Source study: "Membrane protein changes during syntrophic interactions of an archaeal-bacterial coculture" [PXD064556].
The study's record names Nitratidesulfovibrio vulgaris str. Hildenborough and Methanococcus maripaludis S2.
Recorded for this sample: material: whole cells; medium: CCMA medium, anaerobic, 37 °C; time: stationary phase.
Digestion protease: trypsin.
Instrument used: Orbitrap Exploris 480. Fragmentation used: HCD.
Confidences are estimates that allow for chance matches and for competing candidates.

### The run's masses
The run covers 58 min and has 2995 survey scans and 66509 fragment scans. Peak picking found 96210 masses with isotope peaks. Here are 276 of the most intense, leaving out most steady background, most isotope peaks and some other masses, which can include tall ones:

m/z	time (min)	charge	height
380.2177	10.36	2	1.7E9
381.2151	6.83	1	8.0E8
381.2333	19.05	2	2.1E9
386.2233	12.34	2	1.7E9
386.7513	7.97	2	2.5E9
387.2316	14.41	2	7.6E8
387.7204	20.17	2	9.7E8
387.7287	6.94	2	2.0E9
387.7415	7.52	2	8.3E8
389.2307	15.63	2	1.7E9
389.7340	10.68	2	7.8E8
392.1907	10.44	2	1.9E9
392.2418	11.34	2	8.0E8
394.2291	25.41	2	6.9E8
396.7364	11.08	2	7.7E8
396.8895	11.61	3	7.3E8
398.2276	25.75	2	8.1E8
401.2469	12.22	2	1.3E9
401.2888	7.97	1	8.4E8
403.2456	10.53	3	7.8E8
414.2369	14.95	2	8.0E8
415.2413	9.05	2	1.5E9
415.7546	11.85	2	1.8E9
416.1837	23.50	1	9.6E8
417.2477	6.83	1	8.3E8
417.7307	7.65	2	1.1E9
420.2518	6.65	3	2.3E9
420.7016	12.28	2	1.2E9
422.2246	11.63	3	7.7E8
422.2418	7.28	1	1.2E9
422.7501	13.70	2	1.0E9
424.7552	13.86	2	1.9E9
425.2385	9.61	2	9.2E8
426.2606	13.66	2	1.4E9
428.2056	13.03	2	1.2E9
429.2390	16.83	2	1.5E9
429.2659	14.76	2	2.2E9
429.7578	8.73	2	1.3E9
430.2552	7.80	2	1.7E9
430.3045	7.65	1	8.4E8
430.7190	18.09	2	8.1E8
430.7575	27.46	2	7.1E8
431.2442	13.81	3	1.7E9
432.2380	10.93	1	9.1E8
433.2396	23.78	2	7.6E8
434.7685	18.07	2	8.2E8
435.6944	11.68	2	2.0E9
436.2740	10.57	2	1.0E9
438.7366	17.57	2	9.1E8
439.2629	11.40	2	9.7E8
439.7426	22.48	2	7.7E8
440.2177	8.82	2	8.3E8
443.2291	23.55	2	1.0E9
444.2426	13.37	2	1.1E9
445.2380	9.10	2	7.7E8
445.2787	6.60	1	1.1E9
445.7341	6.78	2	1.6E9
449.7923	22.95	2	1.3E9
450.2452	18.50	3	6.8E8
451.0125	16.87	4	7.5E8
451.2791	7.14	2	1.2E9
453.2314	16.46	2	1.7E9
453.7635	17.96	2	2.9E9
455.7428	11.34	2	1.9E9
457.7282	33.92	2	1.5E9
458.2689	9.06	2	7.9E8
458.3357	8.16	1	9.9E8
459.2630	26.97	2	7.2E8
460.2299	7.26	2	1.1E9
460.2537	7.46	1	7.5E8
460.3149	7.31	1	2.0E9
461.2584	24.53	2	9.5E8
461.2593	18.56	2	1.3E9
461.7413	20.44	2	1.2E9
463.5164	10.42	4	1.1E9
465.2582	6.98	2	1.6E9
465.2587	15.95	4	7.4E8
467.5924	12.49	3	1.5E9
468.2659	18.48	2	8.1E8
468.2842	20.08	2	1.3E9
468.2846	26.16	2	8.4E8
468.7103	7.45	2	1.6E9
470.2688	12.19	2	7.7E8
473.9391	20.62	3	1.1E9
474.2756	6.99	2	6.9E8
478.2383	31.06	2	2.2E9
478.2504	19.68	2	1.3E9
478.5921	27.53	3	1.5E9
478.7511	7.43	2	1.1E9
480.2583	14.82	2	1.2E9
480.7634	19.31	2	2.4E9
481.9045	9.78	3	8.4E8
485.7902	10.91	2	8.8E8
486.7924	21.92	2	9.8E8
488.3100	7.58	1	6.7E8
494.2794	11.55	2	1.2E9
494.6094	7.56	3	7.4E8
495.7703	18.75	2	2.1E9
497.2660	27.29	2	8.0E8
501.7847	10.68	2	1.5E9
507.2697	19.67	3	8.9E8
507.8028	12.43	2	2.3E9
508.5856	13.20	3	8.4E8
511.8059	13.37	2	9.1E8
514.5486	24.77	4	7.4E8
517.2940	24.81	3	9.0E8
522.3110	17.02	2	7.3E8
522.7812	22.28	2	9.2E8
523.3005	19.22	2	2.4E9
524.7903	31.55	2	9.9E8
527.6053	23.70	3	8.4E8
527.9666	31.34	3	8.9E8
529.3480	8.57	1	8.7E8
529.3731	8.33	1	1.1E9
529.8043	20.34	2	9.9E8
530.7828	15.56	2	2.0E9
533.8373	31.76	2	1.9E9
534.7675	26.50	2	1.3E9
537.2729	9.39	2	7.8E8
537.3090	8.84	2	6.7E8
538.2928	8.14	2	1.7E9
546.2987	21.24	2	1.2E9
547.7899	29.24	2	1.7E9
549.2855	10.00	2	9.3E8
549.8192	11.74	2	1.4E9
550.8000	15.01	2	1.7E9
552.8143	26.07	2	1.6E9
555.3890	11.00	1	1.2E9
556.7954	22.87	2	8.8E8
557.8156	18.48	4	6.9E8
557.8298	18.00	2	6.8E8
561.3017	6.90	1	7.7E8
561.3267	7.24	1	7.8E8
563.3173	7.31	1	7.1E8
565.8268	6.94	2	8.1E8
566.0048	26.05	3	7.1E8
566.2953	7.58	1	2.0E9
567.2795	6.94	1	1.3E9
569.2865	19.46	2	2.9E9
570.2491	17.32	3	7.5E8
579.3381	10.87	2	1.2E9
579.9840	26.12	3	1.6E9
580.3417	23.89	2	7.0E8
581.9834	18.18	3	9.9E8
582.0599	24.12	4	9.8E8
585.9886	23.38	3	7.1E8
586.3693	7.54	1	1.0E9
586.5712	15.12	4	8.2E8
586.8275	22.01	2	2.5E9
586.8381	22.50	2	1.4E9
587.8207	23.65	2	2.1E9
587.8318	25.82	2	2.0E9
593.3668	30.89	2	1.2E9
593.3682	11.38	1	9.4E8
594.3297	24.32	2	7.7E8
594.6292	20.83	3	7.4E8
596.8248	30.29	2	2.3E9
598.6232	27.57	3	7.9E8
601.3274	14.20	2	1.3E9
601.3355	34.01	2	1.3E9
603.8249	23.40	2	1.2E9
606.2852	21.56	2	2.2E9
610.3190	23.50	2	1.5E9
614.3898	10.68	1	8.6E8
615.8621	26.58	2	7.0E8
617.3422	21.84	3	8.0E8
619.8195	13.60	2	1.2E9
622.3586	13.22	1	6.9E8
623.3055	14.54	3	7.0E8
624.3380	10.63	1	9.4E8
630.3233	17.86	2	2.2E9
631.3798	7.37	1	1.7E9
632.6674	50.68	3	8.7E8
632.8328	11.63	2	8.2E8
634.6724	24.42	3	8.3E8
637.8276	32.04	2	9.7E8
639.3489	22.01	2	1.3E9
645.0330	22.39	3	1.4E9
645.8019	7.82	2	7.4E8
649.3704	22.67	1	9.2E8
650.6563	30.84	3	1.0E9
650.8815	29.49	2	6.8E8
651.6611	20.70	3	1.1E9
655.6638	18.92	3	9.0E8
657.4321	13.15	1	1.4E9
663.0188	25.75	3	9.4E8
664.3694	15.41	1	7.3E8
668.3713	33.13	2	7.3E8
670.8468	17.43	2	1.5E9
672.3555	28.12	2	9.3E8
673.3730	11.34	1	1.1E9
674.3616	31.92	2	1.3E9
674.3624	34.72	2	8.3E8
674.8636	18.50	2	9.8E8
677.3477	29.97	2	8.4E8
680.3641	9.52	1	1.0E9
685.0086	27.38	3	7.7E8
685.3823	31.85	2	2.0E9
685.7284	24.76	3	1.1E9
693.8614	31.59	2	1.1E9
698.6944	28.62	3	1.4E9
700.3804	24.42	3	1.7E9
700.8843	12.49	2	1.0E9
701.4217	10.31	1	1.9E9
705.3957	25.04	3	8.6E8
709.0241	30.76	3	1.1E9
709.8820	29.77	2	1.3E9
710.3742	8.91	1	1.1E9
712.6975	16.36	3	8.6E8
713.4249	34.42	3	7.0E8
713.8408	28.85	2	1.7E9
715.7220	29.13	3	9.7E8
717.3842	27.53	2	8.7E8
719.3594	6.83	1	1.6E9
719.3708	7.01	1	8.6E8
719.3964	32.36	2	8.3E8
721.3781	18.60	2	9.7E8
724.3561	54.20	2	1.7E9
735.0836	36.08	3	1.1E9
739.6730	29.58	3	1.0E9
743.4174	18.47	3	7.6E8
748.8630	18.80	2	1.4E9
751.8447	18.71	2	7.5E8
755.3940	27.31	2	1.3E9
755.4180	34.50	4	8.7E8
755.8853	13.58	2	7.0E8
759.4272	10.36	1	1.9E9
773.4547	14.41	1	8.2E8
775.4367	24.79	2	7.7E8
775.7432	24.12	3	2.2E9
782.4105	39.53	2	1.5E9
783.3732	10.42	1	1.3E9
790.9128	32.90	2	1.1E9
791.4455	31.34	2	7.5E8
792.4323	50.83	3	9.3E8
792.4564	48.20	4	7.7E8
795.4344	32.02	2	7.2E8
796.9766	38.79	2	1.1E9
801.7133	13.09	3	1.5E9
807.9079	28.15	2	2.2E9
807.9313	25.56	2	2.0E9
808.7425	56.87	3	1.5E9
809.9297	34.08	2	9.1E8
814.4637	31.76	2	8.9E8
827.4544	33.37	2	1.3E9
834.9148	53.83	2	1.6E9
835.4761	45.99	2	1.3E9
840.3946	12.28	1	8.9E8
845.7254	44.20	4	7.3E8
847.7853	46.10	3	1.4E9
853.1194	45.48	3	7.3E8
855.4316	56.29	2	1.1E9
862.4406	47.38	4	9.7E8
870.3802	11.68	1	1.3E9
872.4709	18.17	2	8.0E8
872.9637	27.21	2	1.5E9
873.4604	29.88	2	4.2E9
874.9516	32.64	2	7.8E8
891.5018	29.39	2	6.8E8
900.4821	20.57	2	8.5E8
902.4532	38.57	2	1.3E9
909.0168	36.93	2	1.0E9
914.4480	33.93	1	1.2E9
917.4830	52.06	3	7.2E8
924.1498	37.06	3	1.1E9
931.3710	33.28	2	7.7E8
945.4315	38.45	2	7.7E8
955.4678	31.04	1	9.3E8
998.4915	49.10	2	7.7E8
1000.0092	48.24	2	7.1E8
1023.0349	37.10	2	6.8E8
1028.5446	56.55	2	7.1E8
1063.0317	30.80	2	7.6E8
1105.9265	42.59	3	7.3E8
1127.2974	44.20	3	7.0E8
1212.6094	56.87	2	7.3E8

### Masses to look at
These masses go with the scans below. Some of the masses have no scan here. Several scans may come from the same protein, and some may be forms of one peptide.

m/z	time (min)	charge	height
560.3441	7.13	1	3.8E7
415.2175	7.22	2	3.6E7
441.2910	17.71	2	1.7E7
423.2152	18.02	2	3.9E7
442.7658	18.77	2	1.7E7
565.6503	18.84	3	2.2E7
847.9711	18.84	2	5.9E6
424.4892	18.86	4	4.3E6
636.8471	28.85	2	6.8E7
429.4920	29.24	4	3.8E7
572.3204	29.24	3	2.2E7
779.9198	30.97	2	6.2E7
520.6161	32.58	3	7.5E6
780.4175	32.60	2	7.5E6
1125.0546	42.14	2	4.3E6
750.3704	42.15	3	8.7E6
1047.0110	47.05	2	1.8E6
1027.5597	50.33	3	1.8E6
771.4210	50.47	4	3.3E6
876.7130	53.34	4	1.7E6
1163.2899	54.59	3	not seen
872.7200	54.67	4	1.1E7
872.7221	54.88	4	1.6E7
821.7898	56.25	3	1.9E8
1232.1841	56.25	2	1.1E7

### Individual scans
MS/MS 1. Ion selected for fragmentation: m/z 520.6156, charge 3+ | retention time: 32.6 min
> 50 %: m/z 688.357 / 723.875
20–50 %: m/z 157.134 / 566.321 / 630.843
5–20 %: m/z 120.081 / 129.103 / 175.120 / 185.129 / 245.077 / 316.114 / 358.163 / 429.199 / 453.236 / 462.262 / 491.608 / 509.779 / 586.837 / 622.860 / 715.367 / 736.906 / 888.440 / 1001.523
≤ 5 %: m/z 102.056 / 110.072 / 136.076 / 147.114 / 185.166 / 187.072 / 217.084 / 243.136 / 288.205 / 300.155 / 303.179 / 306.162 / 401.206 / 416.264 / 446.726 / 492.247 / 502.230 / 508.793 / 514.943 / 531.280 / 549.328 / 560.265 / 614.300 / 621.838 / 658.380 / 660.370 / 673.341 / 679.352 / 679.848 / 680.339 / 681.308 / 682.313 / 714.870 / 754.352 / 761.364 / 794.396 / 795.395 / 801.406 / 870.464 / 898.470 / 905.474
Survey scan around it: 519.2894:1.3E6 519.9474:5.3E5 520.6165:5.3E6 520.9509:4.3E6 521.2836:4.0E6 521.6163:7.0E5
Sequence: IADEIISQIDRMR, probability 99%
Source protein: Sensory box protein (DVU_2590, Q728L3, Nitratidesulfovibrio vulgaris)
Fragment ions:
102.056 → immonium E
157.134 → a2
175.120 → y1
185.129 → b2
187.072 → AD internal
217.084 → DE-CO internal
243.136 → EI internal
245.077 → DE internal
300.155 → b3
306.162 → y2
316.114 → ADE internal
358.163 → DEI internal
401.206 → y6-NH3++
429.199 → b4
453.236 → y7++
462.262 → y3
509.779 → y8++
514.943 → precursor-NH3+++
560.265 → y4-NH3
566.321 → y9++
621.838 → y10-H2O++
630.843 → y10++
679.352 → y11-H2O++
679.848 → y11-NH3++
688.357 → y11++
714.870 → y12-H2O++
715.367 → y12-NH3++
723.875 → y12++
801.406 → y6-NH3
870.464 → b8
888.440 → y7-NH3
905.474 → y7
1001.523 → y8-NH3

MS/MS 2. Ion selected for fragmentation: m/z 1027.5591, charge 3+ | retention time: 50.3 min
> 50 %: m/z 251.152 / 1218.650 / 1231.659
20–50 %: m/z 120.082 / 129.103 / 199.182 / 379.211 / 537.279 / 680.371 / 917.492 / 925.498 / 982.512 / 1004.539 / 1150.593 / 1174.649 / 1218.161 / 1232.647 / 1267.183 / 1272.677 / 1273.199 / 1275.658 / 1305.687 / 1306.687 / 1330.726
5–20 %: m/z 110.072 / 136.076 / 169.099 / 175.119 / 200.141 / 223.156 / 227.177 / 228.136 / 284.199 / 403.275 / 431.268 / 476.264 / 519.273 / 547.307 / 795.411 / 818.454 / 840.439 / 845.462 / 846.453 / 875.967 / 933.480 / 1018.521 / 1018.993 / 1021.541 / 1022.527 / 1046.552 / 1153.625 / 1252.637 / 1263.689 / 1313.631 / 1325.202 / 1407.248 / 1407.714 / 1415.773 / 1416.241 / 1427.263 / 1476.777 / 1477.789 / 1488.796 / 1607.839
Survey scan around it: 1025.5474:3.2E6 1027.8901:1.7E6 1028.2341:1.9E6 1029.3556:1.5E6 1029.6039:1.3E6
Sequence: LHQGTPLADLKEAFASAVGGISAAEVASLEK, probability 99%
Source protein: Sensory box protein (DVU_2590, Q728L3, Nitratidesulfovibrio vulgaris)
Fragment ions:
110.072 → immonium H
120.082 → immonium F
129.103 → y1-H2O
223.156 → a2
228.136 → AVG internal
251.152 → b2
379.211 → b3
476.264 → y4
519.273 → b5-H2O
537.279 → b5
547.307 → y5
818.454 → b8
840.439 → b16++
846.453 → y8
875.967 → b17++
917.492 → y9
925.498 → b18++
933.480 → b9
982.512 → b20++
1004.539 → y10
1021.541 → precursor-H2O+++
1046.552 → b10
1153.625 → b24++
1174.649 → b11
1231.659 → y13
1263.689 → y26-H2O++
1272.677 → y26++
1330.726 → y14
1407.248 → y29-NH3++
1415.773 → y29++
1488.796 → y16
Apparently also in the isolation window: ILGFVNPPVVGQHIMAAALGAQVDASIYAR (3+), giving y1 175.119, b2 227.177, b3 284.199, b4 431.268, y6 680.371, y9 1022.527, y11 1150.593, y15 1476.777

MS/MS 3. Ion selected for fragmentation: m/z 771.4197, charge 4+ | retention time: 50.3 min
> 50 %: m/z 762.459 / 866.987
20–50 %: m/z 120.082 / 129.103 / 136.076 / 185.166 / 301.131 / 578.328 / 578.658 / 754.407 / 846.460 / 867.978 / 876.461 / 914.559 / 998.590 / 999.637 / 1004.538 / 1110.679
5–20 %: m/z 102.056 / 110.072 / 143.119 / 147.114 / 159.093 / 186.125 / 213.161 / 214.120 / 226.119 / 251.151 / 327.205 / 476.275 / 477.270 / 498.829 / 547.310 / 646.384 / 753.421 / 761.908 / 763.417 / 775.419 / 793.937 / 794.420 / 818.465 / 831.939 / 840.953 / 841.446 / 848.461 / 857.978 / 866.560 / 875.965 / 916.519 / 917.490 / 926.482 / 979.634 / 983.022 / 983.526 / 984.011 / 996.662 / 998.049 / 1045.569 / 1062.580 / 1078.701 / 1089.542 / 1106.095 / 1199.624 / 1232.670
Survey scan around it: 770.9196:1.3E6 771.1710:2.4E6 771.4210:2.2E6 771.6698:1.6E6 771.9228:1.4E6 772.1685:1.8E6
Sequence: LHQGTPLADLKEAFASAVGGISAAEVASLEK as its M+2 isotope, probability 85%; alternatively LHQ[Deamidated]GTPLADLKEAFASAVGGISAAEVASLEK as its M+1 isotope, probability 5%
A deamidated peptide is hard to tell from a heavier isotope of the unmodified one.
Source protein: Sensory box protein (DVU_2590, Q728L3, Nitratidesulfovibrio vulgaris)
Fragment ions, taking the likeliest candidate:
102.056 → immonium E
110.072 → immonium H
120.082 → immonium F
129.103 → y1-H2O
147.114 → y1
251.151 → b2
476.275 → y4
547.310 → y5
646.384 → y6
775.419 → y7
818.465 → b8
831.939 → b16-NH3++
846.460 → y8
875.965 → b17++
876.461 → b17++ iso1
917.490 → y9
1004.538 → y10

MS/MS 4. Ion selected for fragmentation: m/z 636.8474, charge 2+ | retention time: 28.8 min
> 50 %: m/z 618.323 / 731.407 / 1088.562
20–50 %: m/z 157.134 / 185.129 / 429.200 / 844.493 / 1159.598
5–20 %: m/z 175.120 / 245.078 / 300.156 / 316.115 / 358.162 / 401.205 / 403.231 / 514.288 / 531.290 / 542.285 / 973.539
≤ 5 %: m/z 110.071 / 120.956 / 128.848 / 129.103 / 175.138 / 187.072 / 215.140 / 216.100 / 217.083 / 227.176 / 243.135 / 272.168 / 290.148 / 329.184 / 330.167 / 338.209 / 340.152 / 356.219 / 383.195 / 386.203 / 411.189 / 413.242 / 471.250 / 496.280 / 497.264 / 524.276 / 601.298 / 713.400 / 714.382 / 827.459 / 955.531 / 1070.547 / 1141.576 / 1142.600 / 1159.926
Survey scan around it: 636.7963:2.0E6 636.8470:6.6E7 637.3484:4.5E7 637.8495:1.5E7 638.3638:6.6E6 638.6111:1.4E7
Relative to scan 1, this peptide measures about 287.14 Da lighter. Shared peaks include that scan's b2, b3, b4 and y1. Shifted by that mass: scan 1's y7 to 618.323 (y5 here).
Sequence: IADEIISQIDR, probability 99%
Source protein: Sensory box protein (DVU_2590, Q728L3, Nitratidesulfovibrio vulgaris)
Fragment ions:
157.134 → a2
175.120 → y1
185.129 → b2
187.072 → AD internal
215.140 → EI-CO internal
216.100 → SQ internal
217.083 → DE-CO internal
227.176 → II internal
243.135 → EI internal
245.078 → DE internal
290.148 → y2
300.156 → b3
316.115 → ADE internal
329.184 → ISQ internal
338.209 → EII-H2O internal
340.152 → DEI-H2O internal
356.219 → EII internal
358.162 → DEI internal
386.203 → y3-NH3
401.205 → a4
403.231 → y3
411.189 → b4-H2O
429.200 → b4
471.250 → DEII internal
514.288 → a5
524.276 → b5-H2O
531.290 → y4
542.285 → b5
601.298 → y5-NH3
618.323 → y5
713.400 → y6-H2O
714.382 → y6-NH3
731.407 → y6
827.459 → y7-NH3
844.493 → y7
955.531 → y8-H2O
973.539 → y8
1070.547 → y9-H2O
1088.562 → y9
1159.598 → y10

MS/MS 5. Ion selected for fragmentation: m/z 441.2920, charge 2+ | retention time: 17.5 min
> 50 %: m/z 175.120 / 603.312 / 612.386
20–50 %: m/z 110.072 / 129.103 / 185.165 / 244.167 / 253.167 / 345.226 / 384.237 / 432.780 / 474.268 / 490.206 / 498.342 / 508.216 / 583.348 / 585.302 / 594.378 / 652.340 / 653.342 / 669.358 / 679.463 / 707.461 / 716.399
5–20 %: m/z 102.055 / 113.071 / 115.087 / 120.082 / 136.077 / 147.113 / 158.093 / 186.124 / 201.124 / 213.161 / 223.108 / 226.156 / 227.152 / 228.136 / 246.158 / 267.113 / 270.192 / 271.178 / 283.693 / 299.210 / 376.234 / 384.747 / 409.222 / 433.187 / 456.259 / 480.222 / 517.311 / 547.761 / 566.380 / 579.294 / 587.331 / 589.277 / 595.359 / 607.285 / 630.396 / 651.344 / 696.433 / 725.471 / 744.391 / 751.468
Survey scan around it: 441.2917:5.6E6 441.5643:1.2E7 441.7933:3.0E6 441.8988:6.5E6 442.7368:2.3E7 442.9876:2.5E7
Sequence: LRNPLLR, probability 99%
Source protein: Sensory box protein (DVU_2590, Q728L3, Nitratidesulfovibrio vulgaris)
Fragment ions:
158.093 → y1-NH3
175.120 → y1
253.167 → b2-NH3
270.192 → b2
271.178 → y2-NH3
345.226 → b6-H2O++
376.234 → y6-NH3++
384.237 → b3
384.747 → y6++
432.780 → precursor-NH3++
498.342 → y4
566.380 → a5
594.378 → b5
595.359 → y5-NH3
612.386 → y5
679.463 → a6
707.461 → b6
751.468 → y6-NH3

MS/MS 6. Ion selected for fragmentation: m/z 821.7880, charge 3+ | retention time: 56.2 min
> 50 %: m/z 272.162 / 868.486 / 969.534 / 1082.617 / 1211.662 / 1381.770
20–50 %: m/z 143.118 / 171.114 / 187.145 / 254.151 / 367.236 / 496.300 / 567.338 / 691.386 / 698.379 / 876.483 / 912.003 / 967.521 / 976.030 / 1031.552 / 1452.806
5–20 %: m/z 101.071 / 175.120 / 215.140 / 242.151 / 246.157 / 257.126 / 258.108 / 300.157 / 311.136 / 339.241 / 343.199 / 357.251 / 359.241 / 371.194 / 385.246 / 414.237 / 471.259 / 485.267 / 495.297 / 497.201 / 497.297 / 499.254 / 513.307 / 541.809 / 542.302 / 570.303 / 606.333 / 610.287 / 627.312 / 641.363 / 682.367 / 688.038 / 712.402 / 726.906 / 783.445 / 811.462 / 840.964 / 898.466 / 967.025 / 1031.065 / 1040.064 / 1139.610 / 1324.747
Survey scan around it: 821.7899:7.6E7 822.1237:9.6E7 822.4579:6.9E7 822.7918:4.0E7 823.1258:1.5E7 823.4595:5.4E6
Sequence: VATLQQAADLAGLELTGLMAHLAR, probability 99%
Source protein: Sensory box protein (DVU_2590, Q728L3, Nitratidesulfovibrio vulgaris)
Fragment ions:
101.071 → immonium Q
143.118 → a2
171.114 → b2
175.120 → y1
187.145 → TL-CO internal
215.140 → TL internal
242.151 → LQ internal
246.157 → y2
254.151 → b3-H2O
257.126 → QQ internal
258.108 → AAD internal
272.162 → b3
300.157 → ADL internal
343.199 → TLQ internal
357.251 → a4
359.241 → y3
367.236 → b4-H2O
371.194 → AADL internal
385.246 → b4
414.237 → ATLQ internal
471.259 → TLQQ internal
485.267 → y9++
495.297 → b5-H2O
496.300 → y4
513.307 → b5
541.809 → y10++
567.338 → y5
606.333 → y11++
641.363 → b6
691.386 → y13++
698.379 → y6
712.402 → b7
726.906 → y14++
783.445 → b8
811.462 → y7
840.964 → y16++
868.486 → y8
876.483 → y17++
898.466 → b9
912.003 → y18++
967.025 → y19-H2O++
967.521 → y19-NH3++
969.534 → y9
976.030 → y19++
1031.552 → y20-NH3++
1040.064 → y20++
1082.617 → y10
1139.610 → b12
1211.662 → y11
1324.747 → y12
1381.770 → y13
1452.806 → y14

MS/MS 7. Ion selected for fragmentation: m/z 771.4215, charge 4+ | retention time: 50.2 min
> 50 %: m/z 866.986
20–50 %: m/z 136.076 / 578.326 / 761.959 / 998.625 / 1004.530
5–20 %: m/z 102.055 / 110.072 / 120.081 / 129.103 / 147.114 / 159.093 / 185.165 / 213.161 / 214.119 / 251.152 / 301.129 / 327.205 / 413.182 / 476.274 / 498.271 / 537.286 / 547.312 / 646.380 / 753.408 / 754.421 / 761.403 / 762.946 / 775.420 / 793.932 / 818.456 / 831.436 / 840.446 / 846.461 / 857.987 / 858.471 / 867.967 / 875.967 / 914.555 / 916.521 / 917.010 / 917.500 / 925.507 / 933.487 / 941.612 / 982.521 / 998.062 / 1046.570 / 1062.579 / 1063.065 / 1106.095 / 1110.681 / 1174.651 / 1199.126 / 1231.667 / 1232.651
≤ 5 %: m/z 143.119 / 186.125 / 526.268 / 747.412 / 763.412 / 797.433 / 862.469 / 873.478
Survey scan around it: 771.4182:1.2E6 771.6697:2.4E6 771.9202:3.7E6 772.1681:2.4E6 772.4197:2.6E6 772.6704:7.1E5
Sequence: LHQGTPLADLKEAFASAVGGISAAEVASLEK as its M+2 isotope, probability 99%
Source protein: Sensory box protein (DVU_2590, Q728L3, Nitratidesulfovibrio vulgaris)
Fragment ions:
102.055 → immonium E
110.072 → immonium H
120.081 → immonium F
129.103 → y1-H2O
147.114 → y1
214.119 → VGG internal
251.152 → b2
327.205 → VGGI internal
476.274 → y4
537.286 → b5
547.312 → y5
646.380 → y6
747.412 → b7
761.403 → b14++
775.420 → y7
818.456 → b8
831.436 → b16-H2O++
840.446 → b16++
846.461 → y8
875.967 → b17++
917.500 → y9
925.507 → b18++
933.487 → b9
982.521 → b20++
1004.530 → y10
1046.570 → b10
1231.667 → y13

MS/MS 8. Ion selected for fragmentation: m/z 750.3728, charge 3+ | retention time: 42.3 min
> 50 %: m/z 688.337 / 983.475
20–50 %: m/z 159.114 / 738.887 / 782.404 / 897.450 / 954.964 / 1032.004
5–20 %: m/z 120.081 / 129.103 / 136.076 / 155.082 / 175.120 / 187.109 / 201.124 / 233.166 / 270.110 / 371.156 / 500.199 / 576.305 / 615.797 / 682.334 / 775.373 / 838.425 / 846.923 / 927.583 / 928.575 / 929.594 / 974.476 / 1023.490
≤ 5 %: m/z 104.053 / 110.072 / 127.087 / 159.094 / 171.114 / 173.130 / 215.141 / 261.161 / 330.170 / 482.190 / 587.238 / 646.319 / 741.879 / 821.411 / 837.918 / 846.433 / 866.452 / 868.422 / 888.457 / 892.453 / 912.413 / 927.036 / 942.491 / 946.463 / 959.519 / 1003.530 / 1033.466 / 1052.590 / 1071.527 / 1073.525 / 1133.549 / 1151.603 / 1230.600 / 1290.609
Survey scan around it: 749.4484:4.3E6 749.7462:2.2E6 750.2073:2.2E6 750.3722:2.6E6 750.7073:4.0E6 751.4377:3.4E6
Sequence: SVPGDTESPLDELAWSFSRR, probability 99%
Source protein: Sensory box protein (DVU_2590, Q728L3, Nitratidesulfovibrio vulgaris)
Fragment ions:
120.081 → immonium F
127.087 → PG-CO internal
155.082 → PG internal
159.094 → immonium W
159.114 → a2
175.120 → y1
187.109 → b2
270.110 → PGD internal
371.156 → PGDT internal
500.199 → PGDTE internal
576.305 → y9++
587.238 → PGDTES internal
688.337 → y18+++
738.887 → y12++
782.404 → y13++
821.411 → y6-NH3
837.918 → y14-H2O++
838.425 → y14-H2O++ iso1
846.923 → y14++
892.453 → y7-NH3
897.450 → y15++
954.964 → y16++
974.476 → y17-H2O++
983.475 → b10
1023.490 → y18-NH3++
1032.004 → y18++
1151.603 → y9

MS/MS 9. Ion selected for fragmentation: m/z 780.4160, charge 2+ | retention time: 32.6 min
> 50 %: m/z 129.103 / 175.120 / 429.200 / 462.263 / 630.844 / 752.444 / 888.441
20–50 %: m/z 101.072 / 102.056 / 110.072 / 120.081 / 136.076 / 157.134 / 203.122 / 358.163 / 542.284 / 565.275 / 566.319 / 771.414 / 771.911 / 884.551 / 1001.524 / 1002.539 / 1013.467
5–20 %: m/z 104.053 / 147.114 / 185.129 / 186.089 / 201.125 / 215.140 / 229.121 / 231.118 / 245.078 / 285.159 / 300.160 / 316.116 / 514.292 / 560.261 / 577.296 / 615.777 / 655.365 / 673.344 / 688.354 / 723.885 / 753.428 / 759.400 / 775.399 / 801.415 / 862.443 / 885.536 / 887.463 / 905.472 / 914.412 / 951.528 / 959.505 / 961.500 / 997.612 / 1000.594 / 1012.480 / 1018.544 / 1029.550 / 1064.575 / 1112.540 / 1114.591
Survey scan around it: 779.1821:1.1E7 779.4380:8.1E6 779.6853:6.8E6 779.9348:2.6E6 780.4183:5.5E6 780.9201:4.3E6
Same neutral mass as scan 1, at another charge and at about the same time. Shared peaks include scan 1's b4, y1, y3, y7, y9++, y10++, y11++ and y12++.
Sequence: IADEIISQIDRMR, probability 99%
Source protein: Sensory box protein (DVU_2590, Q728L3, Nitratidesulfovibrio vulgaris)
Fragment ions:
101.072 → immonium Q
102.056 → immonium E
104.053 → immonium M
157.134 → a2
175.120 → y1
185.129 → b2
201.125 → IS internal
229.121 → ID internal
245.078 → DE internal
300.160 → b3
316.116 → ADE internal
358.163 → DEI internal
429.200 → b4
462.263 → y3
514.292 → a5
542.284 → b5
560.261 → y4-NH3
566.319 → y9++
577.296 → y4
630.844 → y10++
655.365 → b6
673.344 → y5-NH3
688.354 → y11++
723.885 → y12++
771.414 → precursor-H2O++
771.911 → precursor-NH3++
801.415 → y6-NH3
887.463 → y7-H2O
888.441 → y7-NH3
905.472 → y7
1001.524 → y8-NH3
1018.544 → y8
1114.591 → y9-NH3

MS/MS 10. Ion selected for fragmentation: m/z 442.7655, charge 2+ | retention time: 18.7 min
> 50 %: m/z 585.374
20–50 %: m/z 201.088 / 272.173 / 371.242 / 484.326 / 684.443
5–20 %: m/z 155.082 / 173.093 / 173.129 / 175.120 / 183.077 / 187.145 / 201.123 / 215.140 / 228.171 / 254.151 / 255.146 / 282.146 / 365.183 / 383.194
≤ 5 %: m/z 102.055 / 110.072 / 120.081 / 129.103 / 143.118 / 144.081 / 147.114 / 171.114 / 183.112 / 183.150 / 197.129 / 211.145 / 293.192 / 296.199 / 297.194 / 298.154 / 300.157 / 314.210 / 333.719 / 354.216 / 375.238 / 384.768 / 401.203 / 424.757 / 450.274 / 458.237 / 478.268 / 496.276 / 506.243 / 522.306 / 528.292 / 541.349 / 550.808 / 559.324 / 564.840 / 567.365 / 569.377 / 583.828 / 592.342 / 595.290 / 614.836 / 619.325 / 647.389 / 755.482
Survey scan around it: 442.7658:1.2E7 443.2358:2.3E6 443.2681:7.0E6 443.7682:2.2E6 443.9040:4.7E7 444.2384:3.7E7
Sequence: EAVTLVPR, probability 99%
Source protein: Sensory box protein (DVU_2590, Q728L3, Nitratidesulfovibrio vulgaris)
Fragment ions:
102.055 → a1
143.118 → AV-CO internal
171.114 → AV internal
173.093 → a2
173.129 → VT-CO internal
175.120 → y1
183.077 → b2-H2O
183.112 → VT-H2O internal
187.145 → TL-CO internal
197.129 → VP internal
201.088 → b2
201.123 → VT internal
215.140 → TL internal
255.146 → y2-NH3
272.173 → y2
282.146 → b3-H2O
293.192 → y5++
296.199 → VTL-H2O internal
300.157 → b3
314.210 → VTL internal
333.719 → y6-H2O++
354.216 → y3-NH3
371.242 → y3
383.194 → b4-H2O
401.203 → b4
484.326 → y4
496.276 → b5-H2O
567.365 → y5-H2O
585.374 → y5
684.443 → y6
755.482 → y7

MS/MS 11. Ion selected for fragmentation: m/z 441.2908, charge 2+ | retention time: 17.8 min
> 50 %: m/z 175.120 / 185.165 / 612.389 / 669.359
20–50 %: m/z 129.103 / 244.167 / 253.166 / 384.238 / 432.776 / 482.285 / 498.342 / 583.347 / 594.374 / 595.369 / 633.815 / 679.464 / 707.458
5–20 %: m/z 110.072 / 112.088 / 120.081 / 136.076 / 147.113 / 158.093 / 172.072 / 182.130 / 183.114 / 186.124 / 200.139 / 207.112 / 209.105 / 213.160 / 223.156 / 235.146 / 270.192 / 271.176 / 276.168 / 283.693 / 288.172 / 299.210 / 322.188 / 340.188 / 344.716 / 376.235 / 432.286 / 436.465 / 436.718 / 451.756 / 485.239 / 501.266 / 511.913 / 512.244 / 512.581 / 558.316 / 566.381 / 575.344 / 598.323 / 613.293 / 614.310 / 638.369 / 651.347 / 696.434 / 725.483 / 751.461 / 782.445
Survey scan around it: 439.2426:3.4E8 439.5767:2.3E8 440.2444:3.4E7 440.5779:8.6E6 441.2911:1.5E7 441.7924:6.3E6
The same precursor as scan 5 and at about the same time. Shared peaks include scan 5's b2, b3, b5, b6, y1, y4 and y5.
Sequence: LRNPLLR, probability 90%
Source protein: Sensory box protein (DVU_2590, Q728L3, Nitratidesulfovibrio vulgaris)
Fragment ions:
112.088 → immonium R-NH3
158.093 → y1-NH3
175.120 → y1
253.166 → b2-NH3
270.192 → b2
271.176 → y2-NH3
376.235 → y6-NH3++
384.238 → b3
432.286 → precursor-H2O++
432.776 → precursor-NH3++
498.342 → y4
566.381 → a5
594.374 → b5
612.389 → y5
679.464 → a6
707.458 → b6
751.461 → y6-NH3

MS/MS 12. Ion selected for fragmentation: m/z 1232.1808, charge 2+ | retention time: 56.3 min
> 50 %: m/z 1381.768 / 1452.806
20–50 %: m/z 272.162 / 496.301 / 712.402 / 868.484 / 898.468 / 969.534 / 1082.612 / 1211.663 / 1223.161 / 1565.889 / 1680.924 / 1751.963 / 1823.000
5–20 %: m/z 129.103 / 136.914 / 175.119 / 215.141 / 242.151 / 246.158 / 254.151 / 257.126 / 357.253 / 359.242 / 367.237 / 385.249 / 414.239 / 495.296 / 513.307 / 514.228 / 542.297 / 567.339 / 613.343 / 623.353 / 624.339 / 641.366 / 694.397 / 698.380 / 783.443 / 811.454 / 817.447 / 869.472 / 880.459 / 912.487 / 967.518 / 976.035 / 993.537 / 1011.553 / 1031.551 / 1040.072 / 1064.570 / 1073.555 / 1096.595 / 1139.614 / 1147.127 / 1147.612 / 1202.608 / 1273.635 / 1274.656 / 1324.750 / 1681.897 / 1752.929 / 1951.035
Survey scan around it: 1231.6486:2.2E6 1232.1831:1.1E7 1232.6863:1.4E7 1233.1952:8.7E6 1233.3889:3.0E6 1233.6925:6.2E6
The same neutral mass as scan 6, at another charge and at about the same time. Recurring here: that scan's y9, y10, y11, y12, y13, y14, y19++ and y20++.
Sequence: VATLQQAADLAGLELTGLMAHLAR, probability 99%
Source protein: Sensory box protein (DVU_2590, Q728L3, Nitratidesulfovibrio vulgaris)
Fragment ions:
175.119 → y1
215.141 → TL internal
242.151 → LQ internal
246.158 → y2
254.151 → b3-H2O
257.126 → QQ internal
272.162 → b3
357.253 → a4
359.242 → y3
367.237 → b4-H2O
385.249 → b4
414.239 → ATLQ internal
495.296 → b5-H2O
496.301 → y4
513.307 → b5
567.339 → y5
623.353 → b6-H2O
624.339 → b6-NH3
641.366 → b6
694.397 → b7-H2O
698.380 → y6
712.402 → b7
783.443 → b8
811.454 → y7
868.484 → y8
880.459 → b9-H2O
898.468 → b9
967.518 → y19-NH3++
969.534 → y9
976.035 → y19++
993.537 → b10-H2O
1011.553 → b10
1031.551 → y20-NH3++
1040.072 → y20++
1064.570 → b11-H2O
1082.612 → y10
1096.595 → y21++
1139.614 → b12
1147.127 → y22++
1211.663 → y11
1223.161 → precursor-H2O++
1324.750 → y12
1381.768 → y13
1452.806 → y14
1565.889 → y15
1680.924 → y16
1751.963 → y17
1823.000 → y18
1951.035 → y19

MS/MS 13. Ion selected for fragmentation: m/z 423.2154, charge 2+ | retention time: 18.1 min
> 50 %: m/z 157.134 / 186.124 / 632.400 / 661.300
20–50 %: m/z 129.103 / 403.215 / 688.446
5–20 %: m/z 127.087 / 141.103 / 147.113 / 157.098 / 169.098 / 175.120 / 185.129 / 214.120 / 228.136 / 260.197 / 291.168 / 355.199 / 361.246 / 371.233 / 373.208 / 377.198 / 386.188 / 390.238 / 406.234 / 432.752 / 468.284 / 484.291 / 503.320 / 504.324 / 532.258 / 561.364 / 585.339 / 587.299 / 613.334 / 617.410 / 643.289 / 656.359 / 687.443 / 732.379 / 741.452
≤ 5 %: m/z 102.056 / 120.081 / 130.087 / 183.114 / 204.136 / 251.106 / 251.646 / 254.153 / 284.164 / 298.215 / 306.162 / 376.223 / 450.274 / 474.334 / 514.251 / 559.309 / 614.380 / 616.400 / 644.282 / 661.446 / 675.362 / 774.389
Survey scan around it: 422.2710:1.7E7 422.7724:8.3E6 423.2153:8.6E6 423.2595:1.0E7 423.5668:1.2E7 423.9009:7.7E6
Sequence: AIM[Oxidation]EHTK, probability 80%
Source protein: Sensory box protein (DVU_2590, Q728L3, Nitratidesulfovibrio vulgaris), if the peptide is right
Fragment ions:
102.056 → immonium E
129.103 → y1-H2O
130.087 → y1-NH3
147.113 → y1
157.134 → a2
185.129 → b2
643.289 → y5-H2O
644.282 → y5-NH3
661.300 → y5
774.389 → y6
Apparently also in the isolation window: GVAIIVSGK (2+), giving b2 157.098, y2 204.136, b3 228.136, y3 291.168, y4 390.238, y5 503.320, y6 616.400, y7 687.443

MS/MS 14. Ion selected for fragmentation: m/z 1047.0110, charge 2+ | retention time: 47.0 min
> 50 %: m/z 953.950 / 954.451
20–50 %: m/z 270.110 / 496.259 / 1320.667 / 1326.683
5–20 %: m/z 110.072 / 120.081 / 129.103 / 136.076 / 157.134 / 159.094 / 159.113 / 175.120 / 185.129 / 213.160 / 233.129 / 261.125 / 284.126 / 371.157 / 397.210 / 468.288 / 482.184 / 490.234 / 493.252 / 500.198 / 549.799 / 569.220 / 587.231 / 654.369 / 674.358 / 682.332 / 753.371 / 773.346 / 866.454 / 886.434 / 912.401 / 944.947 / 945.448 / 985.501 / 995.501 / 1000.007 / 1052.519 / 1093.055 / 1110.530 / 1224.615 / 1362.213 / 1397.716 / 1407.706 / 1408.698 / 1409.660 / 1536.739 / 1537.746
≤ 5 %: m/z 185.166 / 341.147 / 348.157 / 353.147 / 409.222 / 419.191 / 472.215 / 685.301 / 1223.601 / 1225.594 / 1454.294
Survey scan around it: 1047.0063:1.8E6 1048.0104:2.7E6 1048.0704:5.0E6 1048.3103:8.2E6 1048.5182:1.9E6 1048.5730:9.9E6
Compared with scan 8, the neutral mass is about 156.09 Da lighter. Shared peaks include that scan's y1. Moved by the same mass, divided by the ion's charge: scan 8's y9 to 995.501 (y8 here), y18++ to 953.950 (y17++ here).
Sequence: SVPGDTESPLDELAWSFSR, probability 90%
Source protein: Sensory box protein (DVU_2590, Q728L3, Nitratidesulfovibrio vulgaris)
Fragment ions:
120.081 → immonium F
159.094 → immonium W
159.113 → a2
175.120 → y1
270.110 → PGD internal
371.157 → PGDT internal
409.222 → y3
496.259 → y4
500.198 → PGDTE internal
587.231 → PGDTES internal
682.332 → y5
753.371 → y6
866.454 → y7
944.947 → y17-H2O++
945.448 → y17-H2O++ iso1
953.950 → y17++
954.451 → y17++ iso1
995.501 → y8
1110.530 → y9
1223.601 → y10
1320.667 → y11
1407.706 → y12
1408.698 → y12 iso1
1536.739 → y13
1537.746 → y13 iso1

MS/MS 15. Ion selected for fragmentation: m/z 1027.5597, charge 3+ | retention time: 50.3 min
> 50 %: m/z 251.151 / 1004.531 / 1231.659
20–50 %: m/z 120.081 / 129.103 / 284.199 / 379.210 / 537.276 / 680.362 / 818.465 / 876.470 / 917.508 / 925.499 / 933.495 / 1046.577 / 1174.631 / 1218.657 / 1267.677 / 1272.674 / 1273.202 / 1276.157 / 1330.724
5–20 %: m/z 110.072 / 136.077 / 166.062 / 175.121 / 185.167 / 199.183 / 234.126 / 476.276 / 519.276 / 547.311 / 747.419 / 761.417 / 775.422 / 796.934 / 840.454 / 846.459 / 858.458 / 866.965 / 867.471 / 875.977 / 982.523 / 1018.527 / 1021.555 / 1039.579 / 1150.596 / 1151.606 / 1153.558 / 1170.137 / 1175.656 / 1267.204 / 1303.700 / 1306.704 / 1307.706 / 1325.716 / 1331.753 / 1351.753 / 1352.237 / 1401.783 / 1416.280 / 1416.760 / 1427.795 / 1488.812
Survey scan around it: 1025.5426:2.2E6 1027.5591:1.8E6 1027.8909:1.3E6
Same precursor as scan 2 and at about the same time. Shared peaks include scan 2's y5, y8, y9, y10, y13, y14, y16 and y26++.
Sequence: LHQGTPLADLKEAFASAVGGISAAEVASLEK, probability 99%
Source protein: Sensory box protein (DVU_2590, Q728L3, Nitratidesulfovibrio vulgaris)
Fragment ions:
110.072 → immonium H
120.081 → immonium F
129.103 → y1-H2O
251.151 → b2
379.210 → b3
476.276 → y4
519.276 → b5-H2O
537.276 → b5
547.311 → y5
747.419 → b7
761.417 → b14++
775.422 → y7
796.934 → b15++
818.465 → b8
840.454 → b16++
846.459 → y8
866.965 → b17-H2O++
867.471 → b17-H2O++ iso1
875.977 → b17++
917.508 → y9
925.499 → b18++
933.495 → b9
982.523 → b20++
1004.531 → y10
1021.555 → precursor-H2O+++
1046.577 → b10
1174.631 → y12
1231.659 → y13
1267.677 → b26++
1272.674 → y26++
1303.700 → b12
1330.724 → y14
1401.783 → y15
1488.812 → y16

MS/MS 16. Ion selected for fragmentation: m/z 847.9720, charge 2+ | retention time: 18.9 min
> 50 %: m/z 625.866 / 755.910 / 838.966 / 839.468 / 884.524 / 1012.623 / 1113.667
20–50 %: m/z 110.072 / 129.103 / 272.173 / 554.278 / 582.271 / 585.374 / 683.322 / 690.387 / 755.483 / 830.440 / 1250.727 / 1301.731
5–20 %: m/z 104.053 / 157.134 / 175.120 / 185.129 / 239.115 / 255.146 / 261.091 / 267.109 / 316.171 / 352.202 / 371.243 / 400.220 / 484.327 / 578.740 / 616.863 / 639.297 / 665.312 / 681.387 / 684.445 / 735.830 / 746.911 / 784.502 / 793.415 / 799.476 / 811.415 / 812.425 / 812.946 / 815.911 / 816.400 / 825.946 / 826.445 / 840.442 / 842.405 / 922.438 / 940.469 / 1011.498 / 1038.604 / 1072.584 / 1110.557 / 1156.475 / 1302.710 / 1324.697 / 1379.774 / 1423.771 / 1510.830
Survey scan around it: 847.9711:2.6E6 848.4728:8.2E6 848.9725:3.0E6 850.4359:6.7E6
Against scan 10, the neutral mass is about 810.41 Da heavier. Recurring here: scan 10's y1, y2, y3, y4, y5, y6 and y7. Shifted by that mass: scan 10's b2 to 1011.498 (b9 here), b3 to 1110.557 (b10 here).
Sequence: AIMEHTKEAVTLVPR, probability 99%
Source protein: Sensory box protein (DVU_2590, Q728L3, Nitratidesulfovibrio vulgaris)
Fragment ions:
104.053 → immonium M
110.072 → immonium H
157.134 → a2
175.120 → y1
185.129 → b2
239.115 → HT internal
255.146 → y2-NH3
261.091 → ME internal
267.109 → EH internal
272.173 → y2
316.171 → b3
371.243 → y3
484.327 → y4
554.278 → a5
582.271 → b5
585.374 → y5
616.863 → y11-H2O++
625.866 → y11++
665.312 → b6-H2O
681.387 → y12-H2O++
683.322 → b6
684.445 → y6
690.387 → y12++
746.911 → y13-H2O++
755.483 → y7
755.910 → y13++
793.415 → b7-H2O
811.415 → b7
838.966 → precursor-H2O++
839.468 → precursor-NH3++
884.524 → y8
922.438 → b8-H2O
940.469 → b8
1011.498 → b9
1012.623 → y9
1110.557 → b10
1113.667 → y10
1250.727 → y11
1324.697 → b12
1379.774 → y12
1423.771 → b13
1510.830 → y13

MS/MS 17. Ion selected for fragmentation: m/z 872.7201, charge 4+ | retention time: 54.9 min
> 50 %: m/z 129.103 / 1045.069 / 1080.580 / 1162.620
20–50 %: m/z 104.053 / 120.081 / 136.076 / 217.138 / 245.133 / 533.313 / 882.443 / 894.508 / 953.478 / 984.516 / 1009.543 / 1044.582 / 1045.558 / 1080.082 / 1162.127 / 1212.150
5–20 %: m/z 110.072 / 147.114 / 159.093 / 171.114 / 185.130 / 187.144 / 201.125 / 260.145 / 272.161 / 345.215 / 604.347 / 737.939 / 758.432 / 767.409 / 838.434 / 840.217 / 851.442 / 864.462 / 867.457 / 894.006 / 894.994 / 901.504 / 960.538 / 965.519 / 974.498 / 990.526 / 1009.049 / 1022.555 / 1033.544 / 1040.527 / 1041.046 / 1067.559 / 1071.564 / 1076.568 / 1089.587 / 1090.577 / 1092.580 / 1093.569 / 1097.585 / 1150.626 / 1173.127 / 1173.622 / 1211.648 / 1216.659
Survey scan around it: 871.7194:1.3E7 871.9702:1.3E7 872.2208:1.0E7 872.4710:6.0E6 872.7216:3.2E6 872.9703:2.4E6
Sequence: MLLSATTSIHDLVTSHPYLIEVLADYAPAFAK, probability 90%
Source protein: Sensory box protein (DVU_2590, Q728L3, Nitratidesulfovibrio vulgaris)
Fragment ions:
104.053 → immonium M
110.072 → immonium H
120.081 → immonium F
129.103 → y1-H2O
136.076 → immonium Y
147.114 → y1
201.125 → y2-NH3
217.138 → a2
245.133 → b2
272.161 → LSA internal
533.313 → y5
604.347 → y6
767.409 → y7
882.443 → y8
953.478 → y9
984.516 → b18++
1041.046 → b19++
1097.585 → b20++
1150.626 → y21-H2O++
1162.127 → b21++
1162.620 → b21++ iso1
1211.648 → b22++
1212.150 → b22++ iso1

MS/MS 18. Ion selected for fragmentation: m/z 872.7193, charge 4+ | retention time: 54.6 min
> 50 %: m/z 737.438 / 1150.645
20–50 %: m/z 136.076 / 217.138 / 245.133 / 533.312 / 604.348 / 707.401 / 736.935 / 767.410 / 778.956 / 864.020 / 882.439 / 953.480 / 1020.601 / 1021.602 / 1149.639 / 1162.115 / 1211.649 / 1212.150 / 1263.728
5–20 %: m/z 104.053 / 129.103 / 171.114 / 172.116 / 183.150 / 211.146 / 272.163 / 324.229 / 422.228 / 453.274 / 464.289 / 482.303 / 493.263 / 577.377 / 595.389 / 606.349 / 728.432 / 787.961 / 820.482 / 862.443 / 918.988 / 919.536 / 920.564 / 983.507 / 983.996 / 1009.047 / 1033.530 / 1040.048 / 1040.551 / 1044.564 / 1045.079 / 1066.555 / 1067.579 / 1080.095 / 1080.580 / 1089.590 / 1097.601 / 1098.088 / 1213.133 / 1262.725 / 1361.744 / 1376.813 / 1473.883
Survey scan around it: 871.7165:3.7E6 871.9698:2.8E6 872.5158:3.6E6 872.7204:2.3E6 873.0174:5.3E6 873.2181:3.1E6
Same precursor as scan 17 and at about the same time. Recurring here: scan 17's b20++, b21++, b22++, y5, y6, y7, y8 and y9.
Sequence: MLLSATTSIHDLVTSHPYLIEVLADYAPAFAK, probability 90%
Source protein: Sensory box protein (DVU_2590, Q728L3, Nitratidesulfovibrio vulgaris)
Fragment ions:
104.053 → immonium M
129.103 → y1-H2O
136.076 → immonium Y
217.138 → a2
245.133 → b2
533.312 → y5
604.348 → y6
767.410 → y7
882.439 → y8
953.480 → y9
1044.564 → y19-H2O++
1066.555 → y10
1097.601 → b20++
1162.115 → b21++
1211.649 → b22++
1212.150 → b22++ iso1
Apparently also in the isolation window: LGTPLIETVLTIASSTK (2+), giving b2 171.114, b3 272.163, y4 422.228, b5 482.303, y5 493.263, b6 595.389, y6 606.349, y7 707.401, y8 820.482, y10 1020.601, y11 1149.639, y12 1262.725

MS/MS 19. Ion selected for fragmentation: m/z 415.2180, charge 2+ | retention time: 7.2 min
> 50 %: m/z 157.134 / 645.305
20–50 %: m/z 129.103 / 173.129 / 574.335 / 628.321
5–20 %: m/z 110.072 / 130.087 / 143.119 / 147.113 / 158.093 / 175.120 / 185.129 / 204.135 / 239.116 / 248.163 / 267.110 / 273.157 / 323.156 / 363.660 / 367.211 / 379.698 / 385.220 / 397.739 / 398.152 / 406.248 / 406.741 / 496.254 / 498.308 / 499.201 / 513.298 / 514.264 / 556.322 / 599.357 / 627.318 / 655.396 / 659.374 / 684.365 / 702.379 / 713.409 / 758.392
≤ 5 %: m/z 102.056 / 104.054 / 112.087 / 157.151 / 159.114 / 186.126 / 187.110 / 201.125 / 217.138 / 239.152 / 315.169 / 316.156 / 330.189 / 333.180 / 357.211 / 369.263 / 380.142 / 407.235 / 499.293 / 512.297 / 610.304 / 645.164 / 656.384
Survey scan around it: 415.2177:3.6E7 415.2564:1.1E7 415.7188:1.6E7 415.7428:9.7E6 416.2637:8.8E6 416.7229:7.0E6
Against scan 16, this peptide measures about 865.51 Da lighter. Recurring here: scan 16's b2. Moved by the same mass, divided by the ion's charge: scan 16's y9 to 147.113 (y1 here), y10 to 248.163 (y2 here), y11 to 385.220 (y3 here), y12 to 514.264 (y4 here), y13++ to 323.156 (y5++ here).
Sequence: AIMEHTK, probability 99%
Source protein: Sensory box protein (DVU_2590, Q728L3, Nitratidesulfovibrio vulgaris)
Fragment ions:
102.056 → immonium E
104.054 → immonium M
110.072 → immonium H
129.103 → y1-H2O
130.087 → y1-NH3
147.113 → y1
157.134 → a2
185.129 → b2
239.116 → HT internal
248.163 → y2
267.110 → EH internal
323.156 → y5++
367.211 → y3-H2O
379.698 → y6++
380.142 → MEH-H2O internal
385.220 → y3
398.152 → MEH internal
496.254 → y4-H2O
499.201 → MEHT internal
514.264 → y4
645.305 → y5
758.392 → y6

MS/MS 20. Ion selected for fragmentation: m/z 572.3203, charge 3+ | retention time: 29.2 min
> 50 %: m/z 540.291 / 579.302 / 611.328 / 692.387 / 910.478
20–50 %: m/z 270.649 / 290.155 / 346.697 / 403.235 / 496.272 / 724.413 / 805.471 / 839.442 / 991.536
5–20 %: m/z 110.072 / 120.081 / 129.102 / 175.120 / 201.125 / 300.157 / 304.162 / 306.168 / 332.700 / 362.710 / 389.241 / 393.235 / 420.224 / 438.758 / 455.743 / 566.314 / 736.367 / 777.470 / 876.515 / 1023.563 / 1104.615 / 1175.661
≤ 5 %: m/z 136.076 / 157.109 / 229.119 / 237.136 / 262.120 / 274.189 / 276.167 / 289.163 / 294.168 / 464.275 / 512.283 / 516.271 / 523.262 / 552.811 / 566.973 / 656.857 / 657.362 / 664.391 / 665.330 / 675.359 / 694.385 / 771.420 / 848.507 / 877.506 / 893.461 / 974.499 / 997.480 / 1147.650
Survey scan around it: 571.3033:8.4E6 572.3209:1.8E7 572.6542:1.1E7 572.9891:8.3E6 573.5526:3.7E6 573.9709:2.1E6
Sequence: RHVADLLADLAHVER, probability 99%
Source protein: Sensory box protein (DVU_2590, Q728L3, Nitratidesulfovibrio vulgaris)
Fragment ions:
110.072 → immonium H
157.109 → y1-H2O
175.120 → y1
201.125 → DL-CO internal
229.119 → DL internal
237.136 → HV internal
270.649 → y4++
290.155 → b5++
294.168 → b2
300.157 → ADL internal
304.162 → y2
306.168 → y5++
346.697 → b6++
362.710 → y6++
393.235 → b3
403.235 → y3
420.224 → y7++
438.758 → b8++
455.743 → y8++
464.275 → b4
496.272 → b9++
512.283 → y9++
523.262 → y4-NH3
540.291 → y4
552.811 → b10++
566.314 → precursor-H2O+++
579.302 → b5
611.328 → y5
656.857 → b12++
657.362 → b12++ iso1
664.391 → a6
675.359 → b6-NH3
692.387 → b6
724.413 → y6
805.471 → b7
839.442 → y7
876.515 → b8
910.478 → y8
991.536 → b9
1023.563 → y9
1104.615 → b10
1175.661 → b11

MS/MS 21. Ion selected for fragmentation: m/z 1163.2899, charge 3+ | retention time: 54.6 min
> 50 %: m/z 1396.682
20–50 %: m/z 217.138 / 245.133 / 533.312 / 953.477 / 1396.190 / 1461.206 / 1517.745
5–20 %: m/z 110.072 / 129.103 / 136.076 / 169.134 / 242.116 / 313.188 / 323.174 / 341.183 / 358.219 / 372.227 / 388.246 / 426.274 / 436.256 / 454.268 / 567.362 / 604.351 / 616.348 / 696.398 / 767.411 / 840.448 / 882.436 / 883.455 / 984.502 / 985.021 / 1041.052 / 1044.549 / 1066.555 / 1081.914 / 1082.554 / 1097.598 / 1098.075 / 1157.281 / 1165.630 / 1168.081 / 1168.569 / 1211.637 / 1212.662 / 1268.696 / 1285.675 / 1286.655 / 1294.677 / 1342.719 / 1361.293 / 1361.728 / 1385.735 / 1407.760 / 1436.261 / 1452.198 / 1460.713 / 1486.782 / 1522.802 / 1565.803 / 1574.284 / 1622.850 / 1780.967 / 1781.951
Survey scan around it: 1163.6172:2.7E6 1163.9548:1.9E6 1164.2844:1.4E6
The same neutral mass as scan 18, in a different charge state and at about the same time. The peaks in common include scan 18's b20++, b22++, y5, y6, y7, y8, y9 and y10.
Sequence: MLLSATTSIHDLVTSHPYLIEVLADYAPAFAK, probability 99%
Source protein: Sensory box protein (DVU_2590, Q728L3, Nitratidesulfovibrio vulgaris)
Fragment ions:
110.072 → immonium H
129.103 → y1-H2O
136.076 → immonium Y
217.138 → a2
245.133 → b2
358.219 → b3
436.256 → y4
533.312 → y5
604.351 → y6
767.411 → y7
882.436 → y8
953.477 → y9
984.502 → b18++
1041.052 → b19++
1044.549 → y19-H2O++
1066.555 → y10
1081.914 → y30+++
1097.598 → b20++
1157.281 → precursor-H2O+++
1165.630 → y11
1211.637 → b22++
1285.675 → y23++
1294.677 → y12
1385.735 → y25++
1407.760 → y13
1436.261 → y26++
1486.782 → y27++
1565.803 → y29++
1780.967 → y16

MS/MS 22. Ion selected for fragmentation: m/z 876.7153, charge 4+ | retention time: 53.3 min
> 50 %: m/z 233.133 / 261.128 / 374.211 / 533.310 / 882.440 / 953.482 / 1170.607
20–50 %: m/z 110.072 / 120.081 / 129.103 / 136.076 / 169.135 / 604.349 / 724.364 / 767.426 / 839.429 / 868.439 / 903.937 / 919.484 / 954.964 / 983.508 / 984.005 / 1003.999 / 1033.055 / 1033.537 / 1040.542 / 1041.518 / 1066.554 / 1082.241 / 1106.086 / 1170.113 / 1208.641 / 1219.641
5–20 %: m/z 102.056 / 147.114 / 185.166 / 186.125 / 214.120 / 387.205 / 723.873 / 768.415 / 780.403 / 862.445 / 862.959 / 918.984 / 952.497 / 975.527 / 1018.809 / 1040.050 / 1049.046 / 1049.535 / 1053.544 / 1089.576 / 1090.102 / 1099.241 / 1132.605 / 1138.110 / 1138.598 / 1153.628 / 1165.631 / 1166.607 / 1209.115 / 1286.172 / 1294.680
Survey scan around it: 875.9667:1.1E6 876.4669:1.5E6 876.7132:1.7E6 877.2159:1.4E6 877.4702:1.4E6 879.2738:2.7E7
Relative to scan 17, this peptide measures about 15.98 Da heavier. Shared peaks include scan 17's y1, y5, y6, y7, y8 and y9. Shifted by that mass, divided by the ion's charge: that scan's b19++ to 1049.046, b21++ to 1170.113, b22++ to 1219.641.
Sequence: M[Oxidation]LLSATTSIHDLVTSHPYLIEVLADYAPAFAK, probability 90%
Source protein: Sensory box protein (DVU_2590, Q728L3, Nitratidesulfovibrio vulgaris)
Fragment ions:
102.056 → immonium E
110.072 → immonium H
120.081 → immonium F
129.103 → y1-H2O
136.076 → immonium Y
147.114 → y1
233.133 → a2
261.128 → b2
374.211 → b3
387.205 → APAF internal
533.310 → y5
604.349 → y6
767.426 → y7
780.403 → b21+++
862.445 → b16++
882.440 → y8
953.482 → y9
983.508 → b18-H2O++
984.005 → b18-H2O++ iso1
1040.050 → b19-H2O++
1049.046 → b19++
1049.535 → y10-NH3
1053.544 → y19++
1066.554 → y10
1165.631 → y11
1170.113 → b21++
1170.607 → b21++ iso1
1208.641 → y22-NH3++
1219.641 → b22++
1294.680 → y12

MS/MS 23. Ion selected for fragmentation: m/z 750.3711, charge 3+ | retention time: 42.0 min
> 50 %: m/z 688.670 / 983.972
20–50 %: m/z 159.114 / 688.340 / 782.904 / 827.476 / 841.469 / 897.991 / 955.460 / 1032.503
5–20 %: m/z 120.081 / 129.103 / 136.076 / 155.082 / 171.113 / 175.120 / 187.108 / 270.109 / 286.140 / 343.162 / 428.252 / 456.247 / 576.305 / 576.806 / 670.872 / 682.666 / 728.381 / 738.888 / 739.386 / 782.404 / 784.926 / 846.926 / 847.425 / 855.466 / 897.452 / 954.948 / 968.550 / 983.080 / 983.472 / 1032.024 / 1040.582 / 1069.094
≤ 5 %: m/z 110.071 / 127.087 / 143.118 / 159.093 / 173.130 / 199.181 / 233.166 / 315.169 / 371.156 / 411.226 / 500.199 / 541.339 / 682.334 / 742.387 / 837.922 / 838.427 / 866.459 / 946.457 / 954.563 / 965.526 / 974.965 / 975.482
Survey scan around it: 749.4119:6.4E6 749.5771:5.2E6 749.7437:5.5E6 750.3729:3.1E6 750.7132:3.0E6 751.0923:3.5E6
The same precursor as scan 8 and at about the same time. The peaks in common include that scan's b10, y1, y9++, y12++, y13++, y14++, y15++ and y18+++.
Sequence: SVPGDTESPLDELAWSFSRR, probability 99%
Source protein: Sensory box protein (DVU_2590, Q728L3, Nitratidesulfovibrio vulgaris)
Fragment ions:
120.081 → immonium F
159.093 → immonium W
159.114 → a2
175.120 → y1
187.108 → b2
576.305 → y9++
576.806 → y9++ iso1
688.340 → y18+++
738.888 → y12++
739.386 → y12++ iso1
782.404 → y13++
782.904 → y13++ iso1
837.922 → y14-H2O++
838.427 → y14-H2O++ iso1
846.926 → y14++
897.452 → y15++
946.457 → y16-NH3++
974.965 → y17-NH3++
983.472 → b10
Apparently also in the isolation window: LGDGLLILDERLDPGSLNALR (3+), giving b2 171.113, b3 286.140, b4 343.162, b5 456.247, y8 827.476

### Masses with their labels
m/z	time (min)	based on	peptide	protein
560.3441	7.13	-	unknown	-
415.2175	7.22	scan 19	AIMEHTK	Sensory box protein (Q728L3)
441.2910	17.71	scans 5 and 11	LRNPLLR	Sensory box protein (Q728L3)
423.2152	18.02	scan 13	AIM[Oxidation]EHTK (uncertain)	Sensory box protein (Q728L3), if the peptide is right
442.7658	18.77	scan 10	EAVTLVPR	Sensory box protein (Q728L3)
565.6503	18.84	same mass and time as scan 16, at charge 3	AIMEHTKEAVTLVPR	Sensory box protein (Q728L3)
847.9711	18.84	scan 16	AIMEHTKEAVTLVPR	Sensory box protein (Q728L3)
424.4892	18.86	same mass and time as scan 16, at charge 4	AIMEHTKEAVTLVPR	Sensory box protein (Q728L3)
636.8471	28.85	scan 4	IADEIISQIDR	Sensory box protein (Q728L3)
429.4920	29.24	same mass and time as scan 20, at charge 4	RHVADLLADLAHVER	Sensory box protein (Q728L3)
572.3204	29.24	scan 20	RHVADLLADLAHVER	Sensory box protein (Q728L3)
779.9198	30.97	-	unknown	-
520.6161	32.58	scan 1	IADEIISQIDRMR	Sensory box protein (Q728L3)
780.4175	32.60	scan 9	IADEIISQIDRMR	Sensory box protein (Q728L3)
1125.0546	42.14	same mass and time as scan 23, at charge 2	SVPGDTESPLDELAWSFSRR	Sensory box protein (Q728L3)
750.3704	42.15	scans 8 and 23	SVPGDTESPLDELAWSFSRR	Sensory box protein (Q728L3)
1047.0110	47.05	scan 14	SVPGDTESPLDELAWSFSR	Sensory box protein (Q728L3)
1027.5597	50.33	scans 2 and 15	LHQGTPLADLKEAFASAVGGISAAEVASLEK	Sensory box protein (Q728L3)
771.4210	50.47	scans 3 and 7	LHQGTPLADLKEAFASAVGGISAAEVASLEK as its M+2 isotope	Sensory box protein (Q728L3)
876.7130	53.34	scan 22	M[Oxidation]LLSATTSIHDLVTSHPYLIEVLADYAPAFAK	Sensory box protein (Q728L3)
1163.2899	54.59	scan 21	MLLSATTSIHDLVTSHPYLIEVLADYAPAFAK	Sensory box protein (Q728L3)
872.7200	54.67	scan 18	MLLSATTSIHDLVTSHPYLIEVLADYAPAFAK	Sensory box protein (Q728L3)
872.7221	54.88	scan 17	MLLSATTSIHDLVTSHPYLIEVLADYAPAFAK	Sensory box protein (Q728L3)
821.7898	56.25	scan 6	VATLQQAADLAGLELTGLMAHLAR	Sensory box protein (Q728L3)
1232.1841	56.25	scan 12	VATLQQAADLAGLELTGLMAHLAR	Sensory box protein (Q728L3)

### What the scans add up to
- Scans 1, 2, 3, 4, 5, 6, 7, 8, 9, 10, 11, 12, 14, 15, 16, 17, 18, 19, 20, 21, 22 and 23: 12 peptides of Sensory box protein (DVU_2590, Q728L3, Nitratidesulfovibrio vulgaris). These scans cover residues 1-39, 45-83, 128-158 and 212-258 of its 521 residues. Scan 13 may belong here too.